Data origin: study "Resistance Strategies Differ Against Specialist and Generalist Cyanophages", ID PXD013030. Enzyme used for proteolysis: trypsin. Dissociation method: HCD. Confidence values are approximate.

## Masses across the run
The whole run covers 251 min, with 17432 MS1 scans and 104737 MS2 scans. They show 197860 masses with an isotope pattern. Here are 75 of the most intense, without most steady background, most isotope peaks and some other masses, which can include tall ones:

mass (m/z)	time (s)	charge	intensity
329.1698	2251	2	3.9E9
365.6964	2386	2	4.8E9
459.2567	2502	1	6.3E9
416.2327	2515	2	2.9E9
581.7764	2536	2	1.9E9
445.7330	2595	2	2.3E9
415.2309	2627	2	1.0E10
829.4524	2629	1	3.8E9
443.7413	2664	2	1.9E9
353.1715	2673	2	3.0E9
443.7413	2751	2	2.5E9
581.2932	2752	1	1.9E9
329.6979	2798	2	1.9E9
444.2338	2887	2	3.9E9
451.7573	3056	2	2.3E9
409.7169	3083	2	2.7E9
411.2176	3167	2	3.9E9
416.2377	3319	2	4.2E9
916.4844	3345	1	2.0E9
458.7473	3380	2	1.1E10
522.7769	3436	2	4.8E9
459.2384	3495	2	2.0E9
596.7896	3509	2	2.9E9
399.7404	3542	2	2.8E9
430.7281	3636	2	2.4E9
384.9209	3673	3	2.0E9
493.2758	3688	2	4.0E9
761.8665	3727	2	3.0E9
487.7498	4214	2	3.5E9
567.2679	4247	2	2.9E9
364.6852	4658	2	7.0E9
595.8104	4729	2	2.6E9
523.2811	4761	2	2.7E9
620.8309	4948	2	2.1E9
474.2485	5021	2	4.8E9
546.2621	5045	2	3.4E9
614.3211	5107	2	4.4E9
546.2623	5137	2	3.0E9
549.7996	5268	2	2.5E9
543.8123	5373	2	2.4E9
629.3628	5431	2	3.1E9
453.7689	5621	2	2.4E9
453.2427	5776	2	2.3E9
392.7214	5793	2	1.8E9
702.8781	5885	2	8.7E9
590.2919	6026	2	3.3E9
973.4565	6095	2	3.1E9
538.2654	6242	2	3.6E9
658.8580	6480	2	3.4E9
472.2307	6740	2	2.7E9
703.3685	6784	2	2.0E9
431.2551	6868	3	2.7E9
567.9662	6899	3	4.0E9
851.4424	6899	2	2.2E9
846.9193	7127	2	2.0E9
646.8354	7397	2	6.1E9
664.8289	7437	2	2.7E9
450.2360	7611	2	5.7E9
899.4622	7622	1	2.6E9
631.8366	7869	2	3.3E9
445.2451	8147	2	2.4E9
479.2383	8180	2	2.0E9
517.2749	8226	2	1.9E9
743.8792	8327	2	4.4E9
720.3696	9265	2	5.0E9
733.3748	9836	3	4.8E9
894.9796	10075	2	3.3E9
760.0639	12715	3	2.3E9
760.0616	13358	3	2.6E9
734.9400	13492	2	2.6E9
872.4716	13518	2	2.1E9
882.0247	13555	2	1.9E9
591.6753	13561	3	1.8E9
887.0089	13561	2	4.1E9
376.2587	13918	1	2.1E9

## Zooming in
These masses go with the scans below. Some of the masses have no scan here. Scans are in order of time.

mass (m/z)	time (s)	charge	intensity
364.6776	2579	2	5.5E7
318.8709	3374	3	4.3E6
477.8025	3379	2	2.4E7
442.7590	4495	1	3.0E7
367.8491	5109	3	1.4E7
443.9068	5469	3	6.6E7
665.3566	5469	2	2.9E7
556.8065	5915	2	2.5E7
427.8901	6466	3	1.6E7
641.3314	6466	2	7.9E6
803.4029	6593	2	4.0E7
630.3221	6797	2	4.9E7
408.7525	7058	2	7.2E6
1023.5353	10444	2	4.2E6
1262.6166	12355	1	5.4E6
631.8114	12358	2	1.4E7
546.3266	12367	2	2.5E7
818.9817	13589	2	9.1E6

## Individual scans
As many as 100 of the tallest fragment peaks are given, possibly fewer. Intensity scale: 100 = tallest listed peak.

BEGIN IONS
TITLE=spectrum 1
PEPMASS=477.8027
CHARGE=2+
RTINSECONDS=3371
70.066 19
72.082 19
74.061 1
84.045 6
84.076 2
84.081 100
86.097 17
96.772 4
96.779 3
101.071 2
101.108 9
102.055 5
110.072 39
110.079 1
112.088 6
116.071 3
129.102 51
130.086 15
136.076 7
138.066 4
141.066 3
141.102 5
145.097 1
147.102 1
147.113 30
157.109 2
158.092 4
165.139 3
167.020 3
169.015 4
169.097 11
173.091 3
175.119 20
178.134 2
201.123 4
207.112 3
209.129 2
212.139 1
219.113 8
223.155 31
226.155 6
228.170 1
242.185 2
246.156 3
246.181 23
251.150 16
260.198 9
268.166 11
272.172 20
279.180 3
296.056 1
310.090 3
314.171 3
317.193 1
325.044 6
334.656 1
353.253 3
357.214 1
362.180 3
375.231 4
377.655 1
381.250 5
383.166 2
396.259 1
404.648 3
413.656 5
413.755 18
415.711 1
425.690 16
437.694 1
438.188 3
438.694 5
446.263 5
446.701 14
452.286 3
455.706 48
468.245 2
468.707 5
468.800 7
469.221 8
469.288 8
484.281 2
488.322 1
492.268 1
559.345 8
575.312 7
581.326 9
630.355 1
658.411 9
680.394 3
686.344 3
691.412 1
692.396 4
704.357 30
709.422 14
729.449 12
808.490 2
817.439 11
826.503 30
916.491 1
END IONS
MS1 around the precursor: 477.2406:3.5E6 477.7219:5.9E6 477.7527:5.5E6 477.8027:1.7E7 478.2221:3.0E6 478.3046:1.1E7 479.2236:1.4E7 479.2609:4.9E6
Fragment assignments:
immonium K-NH3 84.08
y1-H2O 129.10
y8 826.50
y1 147.11
y2 246.18
immonium P 70.07
immonium V 72.08
y8^2 413.76
immonium L/I 86.10
y1-NH3 130.09
b7 709.42
y7 729.45
internal-PAV 268.17
internal-PAVIAE 581.33
y6 658.41
a1 101.11
parent-NH3^2 469.29
y5 559.35
parent-H2O^2 468.80
b2 226.16
immonium E-H2O 84.05
y4 446.26
internal-PAVI 381.25
immonium E 102.06
b7-NH3 692.40
internal-PAVIA 452.29
internal-IAE 314.17
b3-H2O 279.18
b2-NH3 209.13
b8 808.49
y3-H2O 357.21
b7-H2O 691.41
y2-H2O 228.17
b4 396.26
Candidate peptides: {"KPAVIAEVK": "99%"}

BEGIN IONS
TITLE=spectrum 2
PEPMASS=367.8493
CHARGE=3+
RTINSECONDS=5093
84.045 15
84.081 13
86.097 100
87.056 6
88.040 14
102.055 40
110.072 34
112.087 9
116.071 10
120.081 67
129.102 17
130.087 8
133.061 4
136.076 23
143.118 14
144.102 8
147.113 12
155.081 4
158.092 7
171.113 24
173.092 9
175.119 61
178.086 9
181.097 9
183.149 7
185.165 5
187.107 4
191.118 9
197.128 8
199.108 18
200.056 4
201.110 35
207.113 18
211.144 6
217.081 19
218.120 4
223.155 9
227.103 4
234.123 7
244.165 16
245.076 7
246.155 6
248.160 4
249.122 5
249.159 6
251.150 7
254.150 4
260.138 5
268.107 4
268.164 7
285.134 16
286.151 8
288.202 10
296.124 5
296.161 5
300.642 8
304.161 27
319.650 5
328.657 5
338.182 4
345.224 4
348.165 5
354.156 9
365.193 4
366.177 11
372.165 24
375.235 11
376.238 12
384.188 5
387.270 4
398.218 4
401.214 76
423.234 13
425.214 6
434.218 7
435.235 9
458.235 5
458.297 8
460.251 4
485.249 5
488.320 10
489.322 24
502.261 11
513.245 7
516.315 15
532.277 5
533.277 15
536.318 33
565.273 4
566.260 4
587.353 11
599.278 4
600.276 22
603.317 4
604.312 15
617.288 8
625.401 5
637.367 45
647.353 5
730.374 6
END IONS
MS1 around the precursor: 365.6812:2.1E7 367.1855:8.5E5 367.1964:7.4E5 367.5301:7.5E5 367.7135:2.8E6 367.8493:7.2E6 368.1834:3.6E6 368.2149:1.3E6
Fragment assignments:
immonium L/I 86.10
y3 401.21
immonium F 120.08
y1 175.12
immonium E 102.06
y3^2 201.11
immonium H 110.07
y2 304.16
b3 372.17
internal-TP-CO 171.11
b5 600.28
internal-DT 217.08
internal-TP 199.11
a2 207.11
internal-FH 285.13
immonium E-H2O 84.05
immonium D 88.04
y4 502.26
internal-HID 366.18
immonium R-NH3 112.09
b3-H2O 354.16
internal-TP-H2O 181.10
internal-HI-CO 223.16
y2-H2O 286.15
y5 617.29
b5^2 300.64
internal-HI 251.15
y1-NH3 158.09
internal-FHID 513.25
y7^2 434.22
b4-H2O^2 234.12
y6 730.37
y7-H2O^2 425.21
b4 485.25
y3-NH3 384.19
internal-FHI 398.22
y5-H2O 599.28
internal-PE 227.10
Candidate peptides: {"SFHIDTPER": "99%"}

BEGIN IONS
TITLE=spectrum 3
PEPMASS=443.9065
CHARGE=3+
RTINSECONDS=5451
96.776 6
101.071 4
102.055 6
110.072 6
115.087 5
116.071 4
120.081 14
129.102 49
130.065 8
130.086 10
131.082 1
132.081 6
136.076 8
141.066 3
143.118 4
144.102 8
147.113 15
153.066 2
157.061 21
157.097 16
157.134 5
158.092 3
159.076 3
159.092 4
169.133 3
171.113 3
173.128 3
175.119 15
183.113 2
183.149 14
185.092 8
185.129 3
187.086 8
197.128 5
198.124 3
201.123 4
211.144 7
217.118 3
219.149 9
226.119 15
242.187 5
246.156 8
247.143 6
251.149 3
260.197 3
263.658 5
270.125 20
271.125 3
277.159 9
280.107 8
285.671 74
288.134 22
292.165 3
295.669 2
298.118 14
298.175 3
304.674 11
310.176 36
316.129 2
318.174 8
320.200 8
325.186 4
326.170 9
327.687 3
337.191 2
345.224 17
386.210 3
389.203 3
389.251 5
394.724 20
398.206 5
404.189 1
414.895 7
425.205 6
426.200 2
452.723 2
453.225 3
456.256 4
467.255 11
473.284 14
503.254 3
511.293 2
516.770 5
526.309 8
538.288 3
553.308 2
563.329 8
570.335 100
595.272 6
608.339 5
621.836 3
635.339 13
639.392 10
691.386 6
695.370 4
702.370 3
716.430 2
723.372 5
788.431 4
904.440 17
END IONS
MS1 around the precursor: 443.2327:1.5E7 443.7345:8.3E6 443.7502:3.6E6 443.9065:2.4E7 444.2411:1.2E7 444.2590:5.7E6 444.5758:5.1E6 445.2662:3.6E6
Fragment assignments:
y1-H2O 129.10
y2 310.18
y8 904.44
a2 157.10
y1 147.11
y5 635.34
y1-NH3 130.09
immonium Y 136.08
y5^2 318.17
b2 185.09
y11^3 414.90
y3 425.21
y9^2 516.77
b7 695.37
y11^2 621.84
b3 298.18
y4 538.29
y2-H2O 292.17
y8^2 452.72
Candidate peptides: {"SPIKPGDPIDYK": "99%"}

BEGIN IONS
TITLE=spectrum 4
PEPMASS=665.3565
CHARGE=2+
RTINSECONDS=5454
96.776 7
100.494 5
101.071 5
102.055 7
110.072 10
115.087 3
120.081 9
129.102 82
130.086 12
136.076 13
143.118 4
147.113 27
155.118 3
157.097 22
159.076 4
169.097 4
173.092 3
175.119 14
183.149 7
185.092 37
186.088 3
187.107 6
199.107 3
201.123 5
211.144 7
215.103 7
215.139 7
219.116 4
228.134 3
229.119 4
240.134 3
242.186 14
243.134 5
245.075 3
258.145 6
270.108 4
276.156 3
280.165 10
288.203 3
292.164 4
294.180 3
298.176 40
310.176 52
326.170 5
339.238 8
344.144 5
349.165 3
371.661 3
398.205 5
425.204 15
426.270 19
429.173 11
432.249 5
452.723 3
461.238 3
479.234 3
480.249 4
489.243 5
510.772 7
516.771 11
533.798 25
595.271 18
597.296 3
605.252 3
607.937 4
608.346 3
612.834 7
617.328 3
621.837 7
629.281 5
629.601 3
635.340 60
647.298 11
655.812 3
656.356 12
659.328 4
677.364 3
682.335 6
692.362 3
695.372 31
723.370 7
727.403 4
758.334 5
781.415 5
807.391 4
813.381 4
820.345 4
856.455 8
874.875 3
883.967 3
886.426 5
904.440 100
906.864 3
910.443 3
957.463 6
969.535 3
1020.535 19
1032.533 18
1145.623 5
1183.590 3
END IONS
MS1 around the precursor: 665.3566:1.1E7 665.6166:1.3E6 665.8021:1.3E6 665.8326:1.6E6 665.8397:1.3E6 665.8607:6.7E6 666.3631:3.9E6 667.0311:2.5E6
The same neutral mass as scan 3, at another charge and at about the same time. Recurring here: that scan's y1, y2, y3, y5, y8, y8^2, y9^2 and y11^2.
Fragment assignments:
y8 904.44
y1-H2O 129.10
y5 635.34
y2 310.18
b3 298.18
b2 185.09
b7 695.37
y1 147.11
a2 157.10
b4 426.27
b10 1020.54
internal-PGDPID 595.27
y9 1032.53
y3 425.20
internal-IK 242.19
immonium Y 136.08
parent-H2O^2 656.36
y1-NH3 130.09
y9^2 516.77
b3-H2O 280.17
internal-PIK 339.24
internal-PI-CO 183.15
internal-PI 211.14
y11-H2O^2 612.83
y11^2 621.84
b10^2 510.77
internal-ID-CO 201.12
internal-KPGD 398.21
internal-DPI 326.17
y8-H2O 886.43
y10 1145.62
internal-PGD 270.11
internal-PGDPI 480.25
y2-H2O 292.16
y7 807.39
internal-ID 229.12
b11 1183.59
y5-H2O 617.33
y8^2 452.72
internal-PIKPGD 608.35
b7-H2O 677.36
Candidate peptides: {"SPIKPGDPIDYK": "99%"}

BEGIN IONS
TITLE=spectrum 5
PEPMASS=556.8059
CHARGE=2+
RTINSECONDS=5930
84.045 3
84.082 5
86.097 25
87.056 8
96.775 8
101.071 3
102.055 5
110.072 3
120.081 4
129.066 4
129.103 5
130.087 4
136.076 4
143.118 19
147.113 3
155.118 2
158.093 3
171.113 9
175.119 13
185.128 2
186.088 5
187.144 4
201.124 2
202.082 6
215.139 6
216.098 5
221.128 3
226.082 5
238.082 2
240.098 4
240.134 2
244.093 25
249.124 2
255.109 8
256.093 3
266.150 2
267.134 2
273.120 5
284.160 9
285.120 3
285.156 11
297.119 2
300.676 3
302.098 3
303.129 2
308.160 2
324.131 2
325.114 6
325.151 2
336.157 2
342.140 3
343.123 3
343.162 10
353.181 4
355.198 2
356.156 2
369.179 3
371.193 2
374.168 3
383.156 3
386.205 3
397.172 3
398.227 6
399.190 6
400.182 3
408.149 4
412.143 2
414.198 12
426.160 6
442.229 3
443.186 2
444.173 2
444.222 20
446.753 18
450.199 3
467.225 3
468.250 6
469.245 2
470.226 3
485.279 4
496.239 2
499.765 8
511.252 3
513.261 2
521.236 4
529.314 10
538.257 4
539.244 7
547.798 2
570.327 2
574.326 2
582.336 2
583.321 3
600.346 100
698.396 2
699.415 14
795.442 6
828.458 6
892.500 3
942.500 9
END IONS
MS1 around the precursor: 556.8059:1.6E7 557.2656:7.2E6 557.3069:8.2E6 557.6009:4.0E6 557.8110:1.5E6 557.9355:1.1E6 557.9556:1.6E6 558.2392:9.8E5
Fragment assignments:
y6 600.35
immonium L/I 86.10
a2 143.12
y7 699.42
y1 175.12
b4 414.20
b3 285.16
internal-NEV 343.16
b2 171.11
internal-VPS 284.16
y9 942.50
immonium N 87.06
y8 828.46
immonium E 102.06
y5-H2O 485.28
a4 386.21
immonium E-H2O 84.05
y1-NH3 158.09
y6-NH3 583.32
b4-NH3 397.17
y6^2 300.68
internal-NEV-H2O 325.15
y6-H2O 582.34
parent-H2O^2 547.80
internal-VPS-H2O 266.15
b5-NH3 496.24
internal-PSGL 355.20
Candidate peptides: {"GINEVPSGLAR": "99%"}

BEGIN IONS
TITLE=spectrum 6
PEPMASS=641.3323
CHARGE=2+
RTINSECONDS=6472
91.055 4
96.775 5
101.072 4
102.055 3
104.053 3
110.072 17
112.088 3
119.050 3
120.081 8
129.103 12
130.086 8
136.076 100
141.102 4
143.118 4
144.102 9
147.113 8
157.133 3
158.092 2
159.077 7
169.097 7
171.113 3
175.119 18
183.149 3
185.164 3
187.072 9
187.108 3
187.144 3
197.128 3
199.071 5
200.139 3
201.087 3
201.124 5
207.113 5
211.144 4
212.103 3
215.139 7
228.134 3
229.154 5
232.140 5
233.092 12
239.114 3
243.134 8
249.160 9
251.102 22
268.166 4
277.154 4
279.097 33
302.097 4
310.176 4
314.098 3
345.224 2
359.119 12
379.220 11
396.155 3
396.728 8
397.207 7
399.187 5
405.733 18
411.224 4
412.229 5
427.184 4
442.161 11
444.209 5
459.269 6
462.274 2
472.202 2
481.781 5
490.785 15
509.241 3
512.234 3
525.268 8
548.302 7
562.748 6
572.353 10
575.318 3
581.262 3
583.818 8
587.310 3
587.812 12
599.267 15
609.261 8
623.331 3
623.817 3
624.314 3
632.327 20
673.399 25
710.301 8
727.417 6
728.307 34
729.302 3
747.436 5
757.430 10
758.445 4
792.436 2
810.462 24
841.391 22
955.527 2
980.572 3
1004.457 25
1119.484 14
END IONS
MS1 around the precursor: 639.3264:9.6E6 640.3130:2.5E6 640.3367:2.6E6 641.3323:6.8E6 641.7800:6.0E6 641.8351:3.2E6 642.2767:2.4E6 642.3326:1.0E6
Fragment assignments:
y6 673.40
y7 810.46
parent-H2O^2 632.33
y7^2 405.73
y1 175.12
immonium H 110.07
y9^2 490.79
b4 359.12
y5 572.35
b2 187.07
y7-H2O^2 396.73
y11^2 583.82
b6 609.26
a2 159.08
y10^2 548.30
y4 459.27
y9-H2O^2 481.78
a5 444.21
y2 232.14
b3 302.10
a6 581.26
y9 980.57
immonium R-NH3 112.09
y1-NH3 158.09
y3 345.22
y8^2 462.27
b5 472.20
Candidate peptides: {"DADGLHTLNLGR": "99%"}

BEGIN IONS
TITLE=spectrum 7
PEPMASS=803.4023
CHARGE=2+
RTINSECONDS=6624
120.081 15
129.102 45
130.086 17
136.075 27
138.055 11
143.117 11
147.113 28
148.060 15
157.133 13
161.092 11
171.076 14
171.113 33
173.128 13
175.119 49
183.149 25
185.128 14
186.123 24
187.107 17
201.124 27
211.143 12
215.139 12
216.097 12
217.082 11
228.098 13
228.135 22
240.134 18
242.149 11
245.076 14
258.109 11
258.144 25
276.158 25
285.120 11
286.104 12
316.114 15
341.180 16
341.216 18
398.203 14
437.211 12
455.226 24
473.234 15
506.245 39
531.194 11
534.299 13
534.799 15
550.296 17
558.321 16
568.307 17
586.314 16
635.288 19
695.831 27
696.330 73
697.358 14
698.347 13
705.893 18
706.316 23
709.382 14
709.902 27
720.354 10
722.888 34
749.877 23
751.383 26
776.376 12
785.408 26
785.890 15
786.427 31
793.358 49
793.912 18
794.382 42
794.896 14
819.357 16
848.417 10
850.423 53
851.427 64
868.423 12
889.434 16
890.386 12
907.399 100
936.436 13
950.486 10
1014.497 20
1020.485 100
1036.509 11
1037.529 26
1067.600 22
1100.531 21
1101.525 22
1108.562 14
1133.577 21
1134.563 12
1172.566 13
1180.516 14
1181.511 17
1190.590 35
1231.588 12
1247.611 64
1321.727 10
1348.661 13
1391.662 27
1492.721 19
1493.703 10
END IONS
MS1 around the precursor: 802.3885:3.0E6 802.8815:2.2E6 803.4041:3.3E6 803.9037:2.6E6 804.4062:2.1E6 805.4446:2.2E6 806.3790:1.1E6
Fragment assignments:
y9 1020.49
y8 907.40
y12 1247.61
y7 793.36
y1-H2O 129.10
y4 506.25
y11 1190.59
b2 171.11
y1 147.11
b3 258.14
y2 276.16
b6-H2O 455.23
y6 706.32
internal-GGL 228.14
y10 1133.58
y5 635.29
y15 1492.72
b3-H2O 240.13
internal-LLN 341.22
y1-NH3 130.09
b7-H2O 568.31
b4-H2O 341.18
b7 586.31
a7 558.32
b6 473.23
parent-NH3^2 794.90
b5-H2O 398.20
y11-H2O 1172.57
y13 1348.66
y10 M+1 1134.56
internal-TGG 216.10
a2 143.12
y15 M+1 1493.70
Candidate peptides: {"IGSTGGLLNSAETEEK": "75%", "LGSTGGLLNSAETEEK": "25%"}
These differ only by I and L, which have the same mass.

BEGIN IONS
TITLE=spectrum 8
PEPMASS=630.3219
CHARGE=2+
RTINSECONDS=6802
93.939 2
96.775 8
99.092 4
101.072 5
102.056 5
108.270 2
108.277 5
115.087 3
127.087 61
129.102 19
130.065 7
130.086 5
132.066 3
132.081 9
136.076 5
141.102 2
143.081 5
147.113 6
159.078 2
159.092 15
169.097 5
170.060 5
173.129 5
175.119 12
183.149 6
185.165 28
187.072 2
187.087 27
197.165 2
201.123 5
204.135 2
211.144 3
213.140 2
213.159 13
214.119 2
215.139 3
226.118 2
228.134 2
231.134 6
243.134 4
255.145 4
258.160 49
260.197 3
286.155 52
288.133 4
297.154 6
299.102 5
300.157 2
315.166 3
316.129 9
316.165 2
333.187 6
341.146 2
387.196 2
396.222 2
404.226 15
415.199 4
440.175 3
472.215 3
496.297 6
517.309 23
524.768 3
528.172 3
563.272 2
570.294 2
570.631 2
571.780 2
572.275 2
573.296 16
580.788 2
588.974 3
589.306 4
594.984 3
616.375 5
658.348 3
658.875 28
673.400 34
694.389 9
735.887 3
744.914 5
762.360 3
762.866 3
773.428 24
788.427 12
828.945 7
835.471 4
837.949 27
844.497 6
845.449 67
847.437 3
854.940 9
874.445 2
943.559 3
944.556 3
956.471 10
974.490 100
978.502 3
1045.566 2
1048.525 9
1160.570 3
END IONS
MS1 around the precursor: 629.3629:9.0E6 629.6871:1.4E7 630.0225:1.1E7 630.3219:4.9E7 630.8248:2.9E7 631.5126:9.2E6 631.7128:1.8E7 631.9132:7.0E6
Fragment assignments:
y10 974.49
y9 845.45
b2 286.16
a2 258.16
y7 673.40
internal-VI-CO 185.17
y5 517.31
y4 404.23
immonium W 159.09
internal-VI 213.16
y8 788.43
y1 175.12
y10-H2O 956.47
internal-WE 316.13
y3 333.19
immonium E 102.06
y6 616.38
b3 415.20
internal-WE-CO 288.13
b4 472.22
y11 1160.57
y11-NH3^2 572.28
y11^2 580.79
internal-AS 159.08
internal-EG 187.07
y11-H2O^2 571.78
y3-NH3 316.17
Candidate peptides: {"VWEGDGVIASAR": "99%"}

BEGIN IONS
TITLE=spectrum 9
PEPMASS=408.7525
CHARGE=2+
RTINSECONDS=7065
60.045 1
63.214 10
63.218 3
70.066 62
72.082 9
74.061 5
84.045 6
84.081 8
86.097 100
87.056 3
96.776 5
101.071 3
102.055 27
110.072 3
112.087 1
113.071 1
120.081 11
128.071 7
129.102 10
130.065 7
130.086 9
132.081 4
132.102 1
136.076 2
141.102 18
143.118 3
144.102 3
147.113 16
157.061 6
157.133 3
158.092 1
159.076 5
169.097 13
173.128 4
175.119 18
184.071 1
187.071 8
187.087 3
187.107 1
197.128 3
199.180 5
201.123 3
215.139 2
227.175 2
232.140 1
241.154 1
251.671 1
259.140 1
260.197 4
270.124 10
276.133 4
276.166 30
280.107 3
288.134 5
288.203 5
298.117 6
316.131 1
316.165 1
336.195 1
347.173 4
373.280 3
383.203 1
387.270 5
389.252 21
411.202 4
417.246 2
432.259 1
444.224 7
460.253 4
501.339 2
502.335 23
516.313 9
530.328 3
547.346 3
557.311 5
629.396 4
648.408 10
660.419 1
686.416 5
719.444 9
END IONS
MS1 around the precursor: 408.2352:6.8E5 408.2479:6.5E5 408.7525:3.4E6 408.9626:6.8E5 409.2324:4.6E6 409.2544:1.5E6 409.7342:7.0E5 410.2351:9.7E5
Fragment assignments:
immonium L/I 86.10
immonium P 70.07
a2 141.10
y1 147.11
b2 169.10
immonium F 120.08
y1-H2O 129.10
y5 648.41
y6 719.44
y1-NH3 130.09
immonium K-NH3 84.08
b4 444.22
immonium Q-NH3 84.05
b5 557.31
internal-LI-CO 199.18
internal-AFQ 347.17
y2 260.20
internal-AFQL 460.25
internal-FQ 276.13
immonium Q 101.07
y3 373.28
internal-LI 227.18
y4 501.34
b3 316.17
Candidate peptides: {"PAFQLIK": "99%"}

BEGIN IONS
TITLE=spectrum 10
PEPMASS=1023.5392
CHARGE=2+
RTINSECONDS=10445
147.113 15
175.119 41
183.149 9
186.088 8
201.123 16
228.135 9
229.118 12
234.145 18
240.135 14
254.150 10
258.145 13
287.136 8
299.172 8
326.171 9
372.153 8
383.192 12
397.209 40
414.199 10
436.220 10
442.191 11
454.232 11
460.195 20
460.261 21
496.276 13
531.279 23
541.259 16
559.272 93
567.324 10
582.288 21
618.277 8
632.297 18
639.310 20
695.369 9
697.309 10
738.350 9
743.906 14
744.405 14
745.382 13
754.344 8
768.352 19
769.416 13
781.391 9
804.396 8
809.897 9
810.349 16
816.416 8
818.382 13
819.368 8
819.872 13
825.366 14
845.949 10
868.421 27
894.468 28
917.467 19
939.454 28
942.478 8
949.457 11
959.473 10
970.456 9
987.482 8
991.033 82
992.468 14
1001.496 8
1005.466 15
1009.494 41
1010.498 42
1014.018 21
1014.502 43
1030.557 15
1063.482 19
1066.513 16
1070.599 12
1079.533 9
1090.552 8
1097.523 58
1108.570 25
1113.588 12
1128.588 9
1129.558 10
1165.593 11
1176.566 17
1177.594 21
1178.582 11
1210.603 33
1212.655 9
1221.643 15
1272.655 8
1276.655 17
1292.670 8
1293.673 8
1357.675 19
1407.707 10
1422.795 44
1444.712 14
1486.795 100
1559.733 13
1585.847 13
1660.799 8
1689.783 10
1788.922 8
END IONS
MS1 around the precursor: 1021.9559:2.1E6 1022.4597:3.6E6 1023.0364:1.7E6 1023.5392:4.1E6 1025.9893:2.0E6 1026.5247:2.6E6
Fragment assignments:
y14 1486.80
b5 559.27
parent-CH4SO^2 991.03
y14-CH4SO 1422.80
parent-NH3^2 1014.50
y1 175.12
y17^2 894.47
a5 531.28
y4 460.26
y11 1177.59
parent-H2O^2 1014.02
b4 460.20
b6-NH3 639.31
y9 917.47
y6 632.30
y12 1276.66
b5-H2O 541.26
y10 1030.56
y14^2 M+1 744.41
y14^2 743.91
b2-H2O 240.14
b7 769.42
b15 1585.85
y7 745.38
b2 258.15
y11-CH4SO 1113.59
y11 M+1 1178.58
b4-H2O 442.19
y12-CH4SO 1212.66
b10 1128.59
y13^2 695.37
y8 816.42
Candidate peptides: {"KESDVPIVM[Oxidation]LTALGDVADR at M+1": "99%"}

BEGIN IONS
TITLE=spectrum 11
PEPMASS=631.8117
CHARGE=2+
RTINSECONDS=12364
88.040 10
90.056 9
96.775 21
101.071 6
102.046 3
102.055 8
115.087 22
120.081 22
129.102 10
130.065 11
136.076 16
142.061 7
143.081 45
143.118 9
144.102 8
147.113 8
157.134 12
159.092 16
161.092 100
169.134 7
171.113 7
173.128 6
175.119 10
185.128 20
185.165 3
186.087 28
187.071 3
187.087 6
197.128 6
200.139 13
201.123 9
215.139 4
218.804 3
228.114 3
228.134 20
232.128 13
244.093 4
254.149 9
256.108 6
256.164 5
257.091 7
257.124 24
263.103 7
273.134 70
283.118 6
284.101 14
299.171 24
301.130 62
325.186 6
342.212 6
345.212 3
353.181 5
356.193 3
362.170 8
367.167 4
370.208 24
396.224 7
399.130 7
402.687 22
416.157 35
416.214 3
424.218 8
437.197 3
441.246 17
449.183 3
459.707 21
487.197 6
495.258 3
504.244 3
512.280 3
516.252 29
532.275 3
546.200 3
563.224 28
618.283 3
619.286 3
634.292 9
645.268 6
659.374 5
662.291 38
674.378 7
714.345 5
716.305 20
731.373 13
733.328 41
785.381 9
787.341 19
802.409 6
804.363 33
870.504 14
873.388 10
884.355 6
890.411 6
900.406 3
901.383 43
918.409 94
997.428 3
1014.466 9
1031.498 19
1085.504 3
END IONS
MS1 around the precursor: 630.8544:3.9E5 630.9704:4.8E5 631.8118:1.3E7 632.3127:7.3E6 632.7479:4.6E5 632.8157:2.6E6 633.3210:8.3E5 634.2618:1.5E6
Fragment assignments:
y2 161.09
b8 918.41
a2 273.13
b2 301.13
y2-H2O 143.08
b8-NH3 901.38
b6 733.33
b5 662.29
b3 416.16
b7 804.36
b4 563.22
internal-AN 186.09
internal-AAN 257.12
internal-ANL 299.17
internal-AANL 370.21
immonium F 120.08
b6-NH3 716.31
internal-LA 185.13
internal-NL 228.13
b9 1031.50
b7-NH3 787.34
immonium W 159.09
b2-NH3 284.10
internal-NL-CO 200.14
y3 232.13
internal-LA-CO 157.13
immonium D 88.04
y1 90.06
b9-NH3 1014.47
a5 634.29
internal-VA-CO 143.12
internal-DFV 362.17
internal-DF 263.10
b3-NH3 399.13
internal-VA 171.11
b5-NH3 645.27
b2-H2O 283.12
a8 890.41
internal-AN M+1 187.09
internal-LAA 256.16
internal-VAAN 356.19
internal-WDF 449.18
y4 345.21
b10-NH3 1085.50
b4-NH3 546.20
b8-H2O 900.41
Candidate peptides: {"NWDFVAANLAAA": "99%"}

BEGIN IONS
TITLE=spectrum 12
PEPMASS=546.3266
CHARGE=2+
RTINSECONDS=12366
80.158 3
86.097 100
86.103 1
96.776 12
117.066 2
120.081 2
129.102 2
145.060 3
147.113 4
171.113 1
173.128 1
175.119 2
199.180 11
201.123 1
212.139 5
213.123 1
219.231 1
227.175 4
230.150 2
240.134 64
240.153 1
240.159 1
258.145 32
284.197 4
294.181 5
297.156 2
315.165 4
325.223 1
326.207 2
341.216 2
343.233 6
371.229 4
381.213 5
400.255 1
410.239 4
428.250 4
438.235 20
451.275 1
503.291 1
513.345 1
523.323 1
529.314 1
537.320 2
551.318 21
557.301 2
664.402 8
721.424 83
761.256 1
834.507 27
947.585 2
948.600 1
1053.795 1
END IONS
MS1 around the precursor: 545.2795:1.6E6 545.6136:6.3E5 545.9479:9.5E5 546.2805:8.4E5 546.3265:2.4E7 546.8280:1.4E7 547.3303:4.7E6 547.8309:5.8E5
Fragment assignments:
immonium L/I 86.10
y7 721.42
b3-H2O 240.13
b3 258.15
y8 834.51
y5 551.32
y4 438.24
internal-LL-CO 199.18
y6 664.40
a4 343.23
y2 294.18
y3 381.21
y1 147.11
internal-LL 227.18
b5 428.25
b5-H2O 410.24
internal-LLG 284.20
b4 371.23
b2 145.06
y1-H2O 129.10
immonium F 120.08
parent-H2O^2 537.32
y9 947.59
internal-GIIG 341.22
a2 117.07
a3 230.15
internal-SL 201.12
internal-LG 171.11
internal-SL-CO 173.13
b6-H2O 523.32
y9 M+1 948.60
a5 400.26
Candidate peptides: {"GSLLGIIGSFK": "99%"}

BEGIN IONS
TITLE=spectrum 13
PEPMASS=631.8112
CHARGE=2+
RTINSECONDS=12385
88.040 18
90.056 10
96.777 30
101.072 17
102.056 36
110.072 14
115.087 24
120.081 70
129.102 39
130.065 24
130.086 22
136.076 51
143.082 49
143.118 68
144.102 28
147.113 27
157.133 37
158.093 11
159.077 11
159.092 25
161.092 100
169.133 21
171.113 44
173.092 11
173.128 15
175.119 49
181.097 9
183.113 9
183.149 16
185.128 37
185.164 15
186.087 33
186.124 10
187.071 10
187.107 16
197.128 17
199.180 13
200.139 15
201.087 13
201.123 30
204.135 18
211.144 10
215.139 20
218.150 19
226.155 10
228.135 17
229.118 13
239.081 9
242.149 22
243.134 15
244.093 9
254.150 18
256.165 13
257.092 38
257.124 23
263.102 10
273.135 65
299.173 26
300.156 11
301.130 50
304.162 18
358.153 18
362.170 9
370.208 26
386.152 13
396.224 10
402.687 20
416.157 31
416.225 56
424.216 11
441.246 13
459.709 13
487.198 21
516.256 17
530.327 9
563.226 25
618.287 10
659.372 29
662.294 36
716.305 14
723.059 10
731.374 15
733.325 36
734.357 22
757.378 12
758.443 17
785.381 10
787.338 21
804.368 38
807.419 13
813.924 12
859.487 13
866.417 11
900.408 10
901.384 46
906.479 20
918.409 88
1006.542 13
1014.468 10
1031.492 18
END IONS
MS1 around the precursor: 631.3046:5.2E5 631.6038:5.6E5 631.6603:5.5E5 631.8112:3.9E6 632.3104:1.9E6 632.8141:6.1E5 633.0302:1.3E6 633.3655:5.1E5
Same precursor as scan 11 and at about the same time. Recurring here: that scan's b4, b5, b6, b7, b8, b9, y1 and y2.
Fragment assignments:
y2 161.09
b8 918.41
immonium F 120.08
a2 273.14
b2 301.13
y2-H2O 143.08
b8-NH3 901.38
b7 804.37
b5 662.29
b6 733.33
b3 416.16
internal-ANL 299.17
internal-AANL 370.21
immonium W 159.09
b4 563.23
internal-AAN 257.12
internal-VAA 242.15
b7-NH3 787.34
immonium D 88.04
b9 1031.49
b6-NH3 716.31
internal-LAA 256.17
b9-NH3 1014.47
y1 90.06
b8-H2O 900.41
internal-DFV 362.17
Candidate peptides: {"NWDFVAANLAAA": "99%"}

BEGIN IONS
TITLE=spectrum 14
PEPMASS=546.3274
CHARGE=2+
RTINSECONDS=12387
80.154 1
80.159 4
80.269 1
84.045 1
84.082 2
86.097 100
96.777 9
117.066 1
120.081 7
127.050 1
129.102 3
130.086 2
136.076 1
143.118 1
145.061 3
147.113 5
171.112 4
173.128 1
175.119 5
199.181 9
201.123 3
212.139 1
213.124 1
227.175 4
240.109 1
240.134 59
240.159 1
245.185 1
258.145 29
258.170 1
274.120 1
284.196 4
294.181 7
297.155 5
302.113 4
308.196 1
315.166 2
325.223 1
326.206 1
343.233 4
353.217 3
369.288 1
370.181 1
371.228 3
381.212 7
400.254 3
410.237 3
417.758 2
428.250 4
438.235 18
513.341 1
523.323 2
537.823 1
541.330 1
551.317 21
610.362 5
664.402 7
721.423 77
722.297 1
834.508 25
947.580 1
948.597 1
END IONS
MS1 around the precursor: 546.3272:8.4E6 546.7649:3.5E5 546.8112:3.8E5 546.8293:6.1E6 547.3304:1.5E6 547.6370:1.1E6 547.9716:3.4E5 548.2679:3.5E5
The same precursor as scan 12 and at about the same time. Shared peaks include that scan's y1, y2, y3, y4, y5, y6, y7 and y8.
Fragment assignments:
immonium L/I 86.10
y7 721.42
b3-H2O 240.13
b3 258.15
y8 834.51
y5 551.32
y4 438.24
internal-LL-CO 199.18
y6 664.40
immonium F 120.08
y3 381.21
y2 294.18
y1 147.11
b5 428.25
a4 343.23
internal-LL 227.18
internal-LLG 284.20
internal-LG 171.11
b2 145.06
b4 371.23
internal-SL 201.12
a5 400.25
y1-H2O 129.10
b4-H2O 353.22
b5-H2O 410.24
immonium K-NH3 84.08
b6-H2O 523.32
y1-NH3 130.09
y8^2 417.76
internal-LG-CO 143.12
a6 513.34
a2 117.07
b2-H2O 127.05
b6 541.33
internal-SL-CO 173.13
Candidate peptides: {"GSLLGIIGSFK": "99%"}

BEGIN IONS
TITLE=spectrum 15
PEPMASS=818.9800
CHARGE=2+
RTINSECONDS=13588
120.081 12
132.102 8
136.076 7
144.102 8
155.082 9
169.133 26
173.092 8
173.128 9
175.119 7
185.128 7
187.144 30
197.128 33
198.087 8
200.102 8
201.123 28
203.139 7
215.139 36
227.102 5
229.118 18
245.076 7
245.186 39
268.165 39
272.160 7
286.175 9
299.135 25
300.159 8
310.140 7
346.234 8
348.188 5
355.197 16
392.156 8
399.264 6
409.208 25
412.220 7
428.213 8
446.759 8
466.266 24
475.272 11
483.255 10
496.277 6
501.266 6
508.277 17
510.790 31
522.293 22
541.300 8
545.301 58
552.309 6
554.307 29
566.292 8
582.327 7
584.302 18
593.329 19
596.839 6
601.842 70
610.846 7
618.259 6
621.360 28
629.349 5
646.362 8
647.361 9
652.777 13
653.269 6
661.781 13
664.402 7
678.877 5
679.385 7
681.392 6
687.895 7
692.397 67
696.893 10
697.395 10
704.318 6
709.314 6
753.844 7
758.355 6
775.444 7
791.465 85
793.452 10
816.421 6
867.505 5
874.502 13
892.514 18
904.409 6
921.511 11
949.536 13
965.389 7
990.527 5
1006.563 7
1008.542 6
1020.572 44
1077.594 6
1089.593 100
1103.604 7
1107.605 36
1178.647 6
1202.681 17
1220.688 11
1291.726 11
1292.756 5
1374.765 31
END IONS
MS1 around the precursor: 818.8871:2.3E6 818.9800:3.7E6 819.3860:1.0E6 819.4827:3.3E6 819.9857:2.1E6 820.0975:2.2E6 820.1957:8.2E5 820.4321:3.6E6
Fragment assignments:
b12-H2O 1089.59
b8 791.47
b7 692.40
b11 1020.57
internal-LAT-H2O 268.17
y2 245.19
internal-TL 215.14
b12 1107.61
b2 197.13
b15-H2O 1374.77
internal-TL-CO 187.14
internal-VT 201.12
b6 621.36
a2 169.13
b4 409.21
internal-PPDVL 522.29
internal-PPDVLA 593.33
b9 892.51
b5 508.28
b13-H2O 1202.68
b10 949.54
b9-H2O 874.50
b13 1220.69
b14 1291.73
internal-LAT 286.18
internal-VT-CO 173.13
internal-AT-H2O 155.08
y1 132.10
internal-AT 173.09
y3 346.23
internal-PPD 310.14
internal-LA 185.13
a7 664.40
internal-AVT 272.16
internal-PDVLA 496.28
y4-H2O 399.26
Candidate peptides: {"VPPDVLAVTGASLATLL": "85%", "PVPDVLAVTGASLATLL": "15%"}
The peaks leave doubt about the order of one residue pair.

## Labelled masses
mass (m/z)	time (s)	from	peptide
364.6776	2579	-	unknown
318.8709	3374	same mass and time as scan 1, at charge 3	KPAVIAEVK
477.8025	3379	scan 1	KPAVIAEVK
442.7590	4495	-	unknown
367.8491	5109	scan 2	SFHIDTPER
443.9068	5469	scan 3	SPIKPGDPIDYK
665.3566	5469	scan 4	SPIKPGDPIDYK
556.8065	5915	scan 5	GINEVPSGLAR
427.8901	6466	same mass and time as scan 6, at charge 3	DADGLHTLNLGR
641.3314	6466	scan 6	DADGLHTLNLGR
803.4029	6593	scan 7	IGSTGGLLNSAETEEK (I or L uncertain)
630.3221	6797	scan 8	VWEGDGVIASAR
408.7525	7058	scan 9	PAFQLIK
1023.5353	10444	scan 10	KESDVPIVM[Oxidation]LTALGDVADR at M+1
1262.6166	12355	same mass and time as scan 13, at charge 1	NWDFVAANLAAA
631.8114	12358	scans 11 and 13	NWDFVAANLAAA
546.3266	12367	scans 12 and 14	GSLLGIIGSFK
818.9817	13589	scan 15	VPPDVLAVTGASLATLL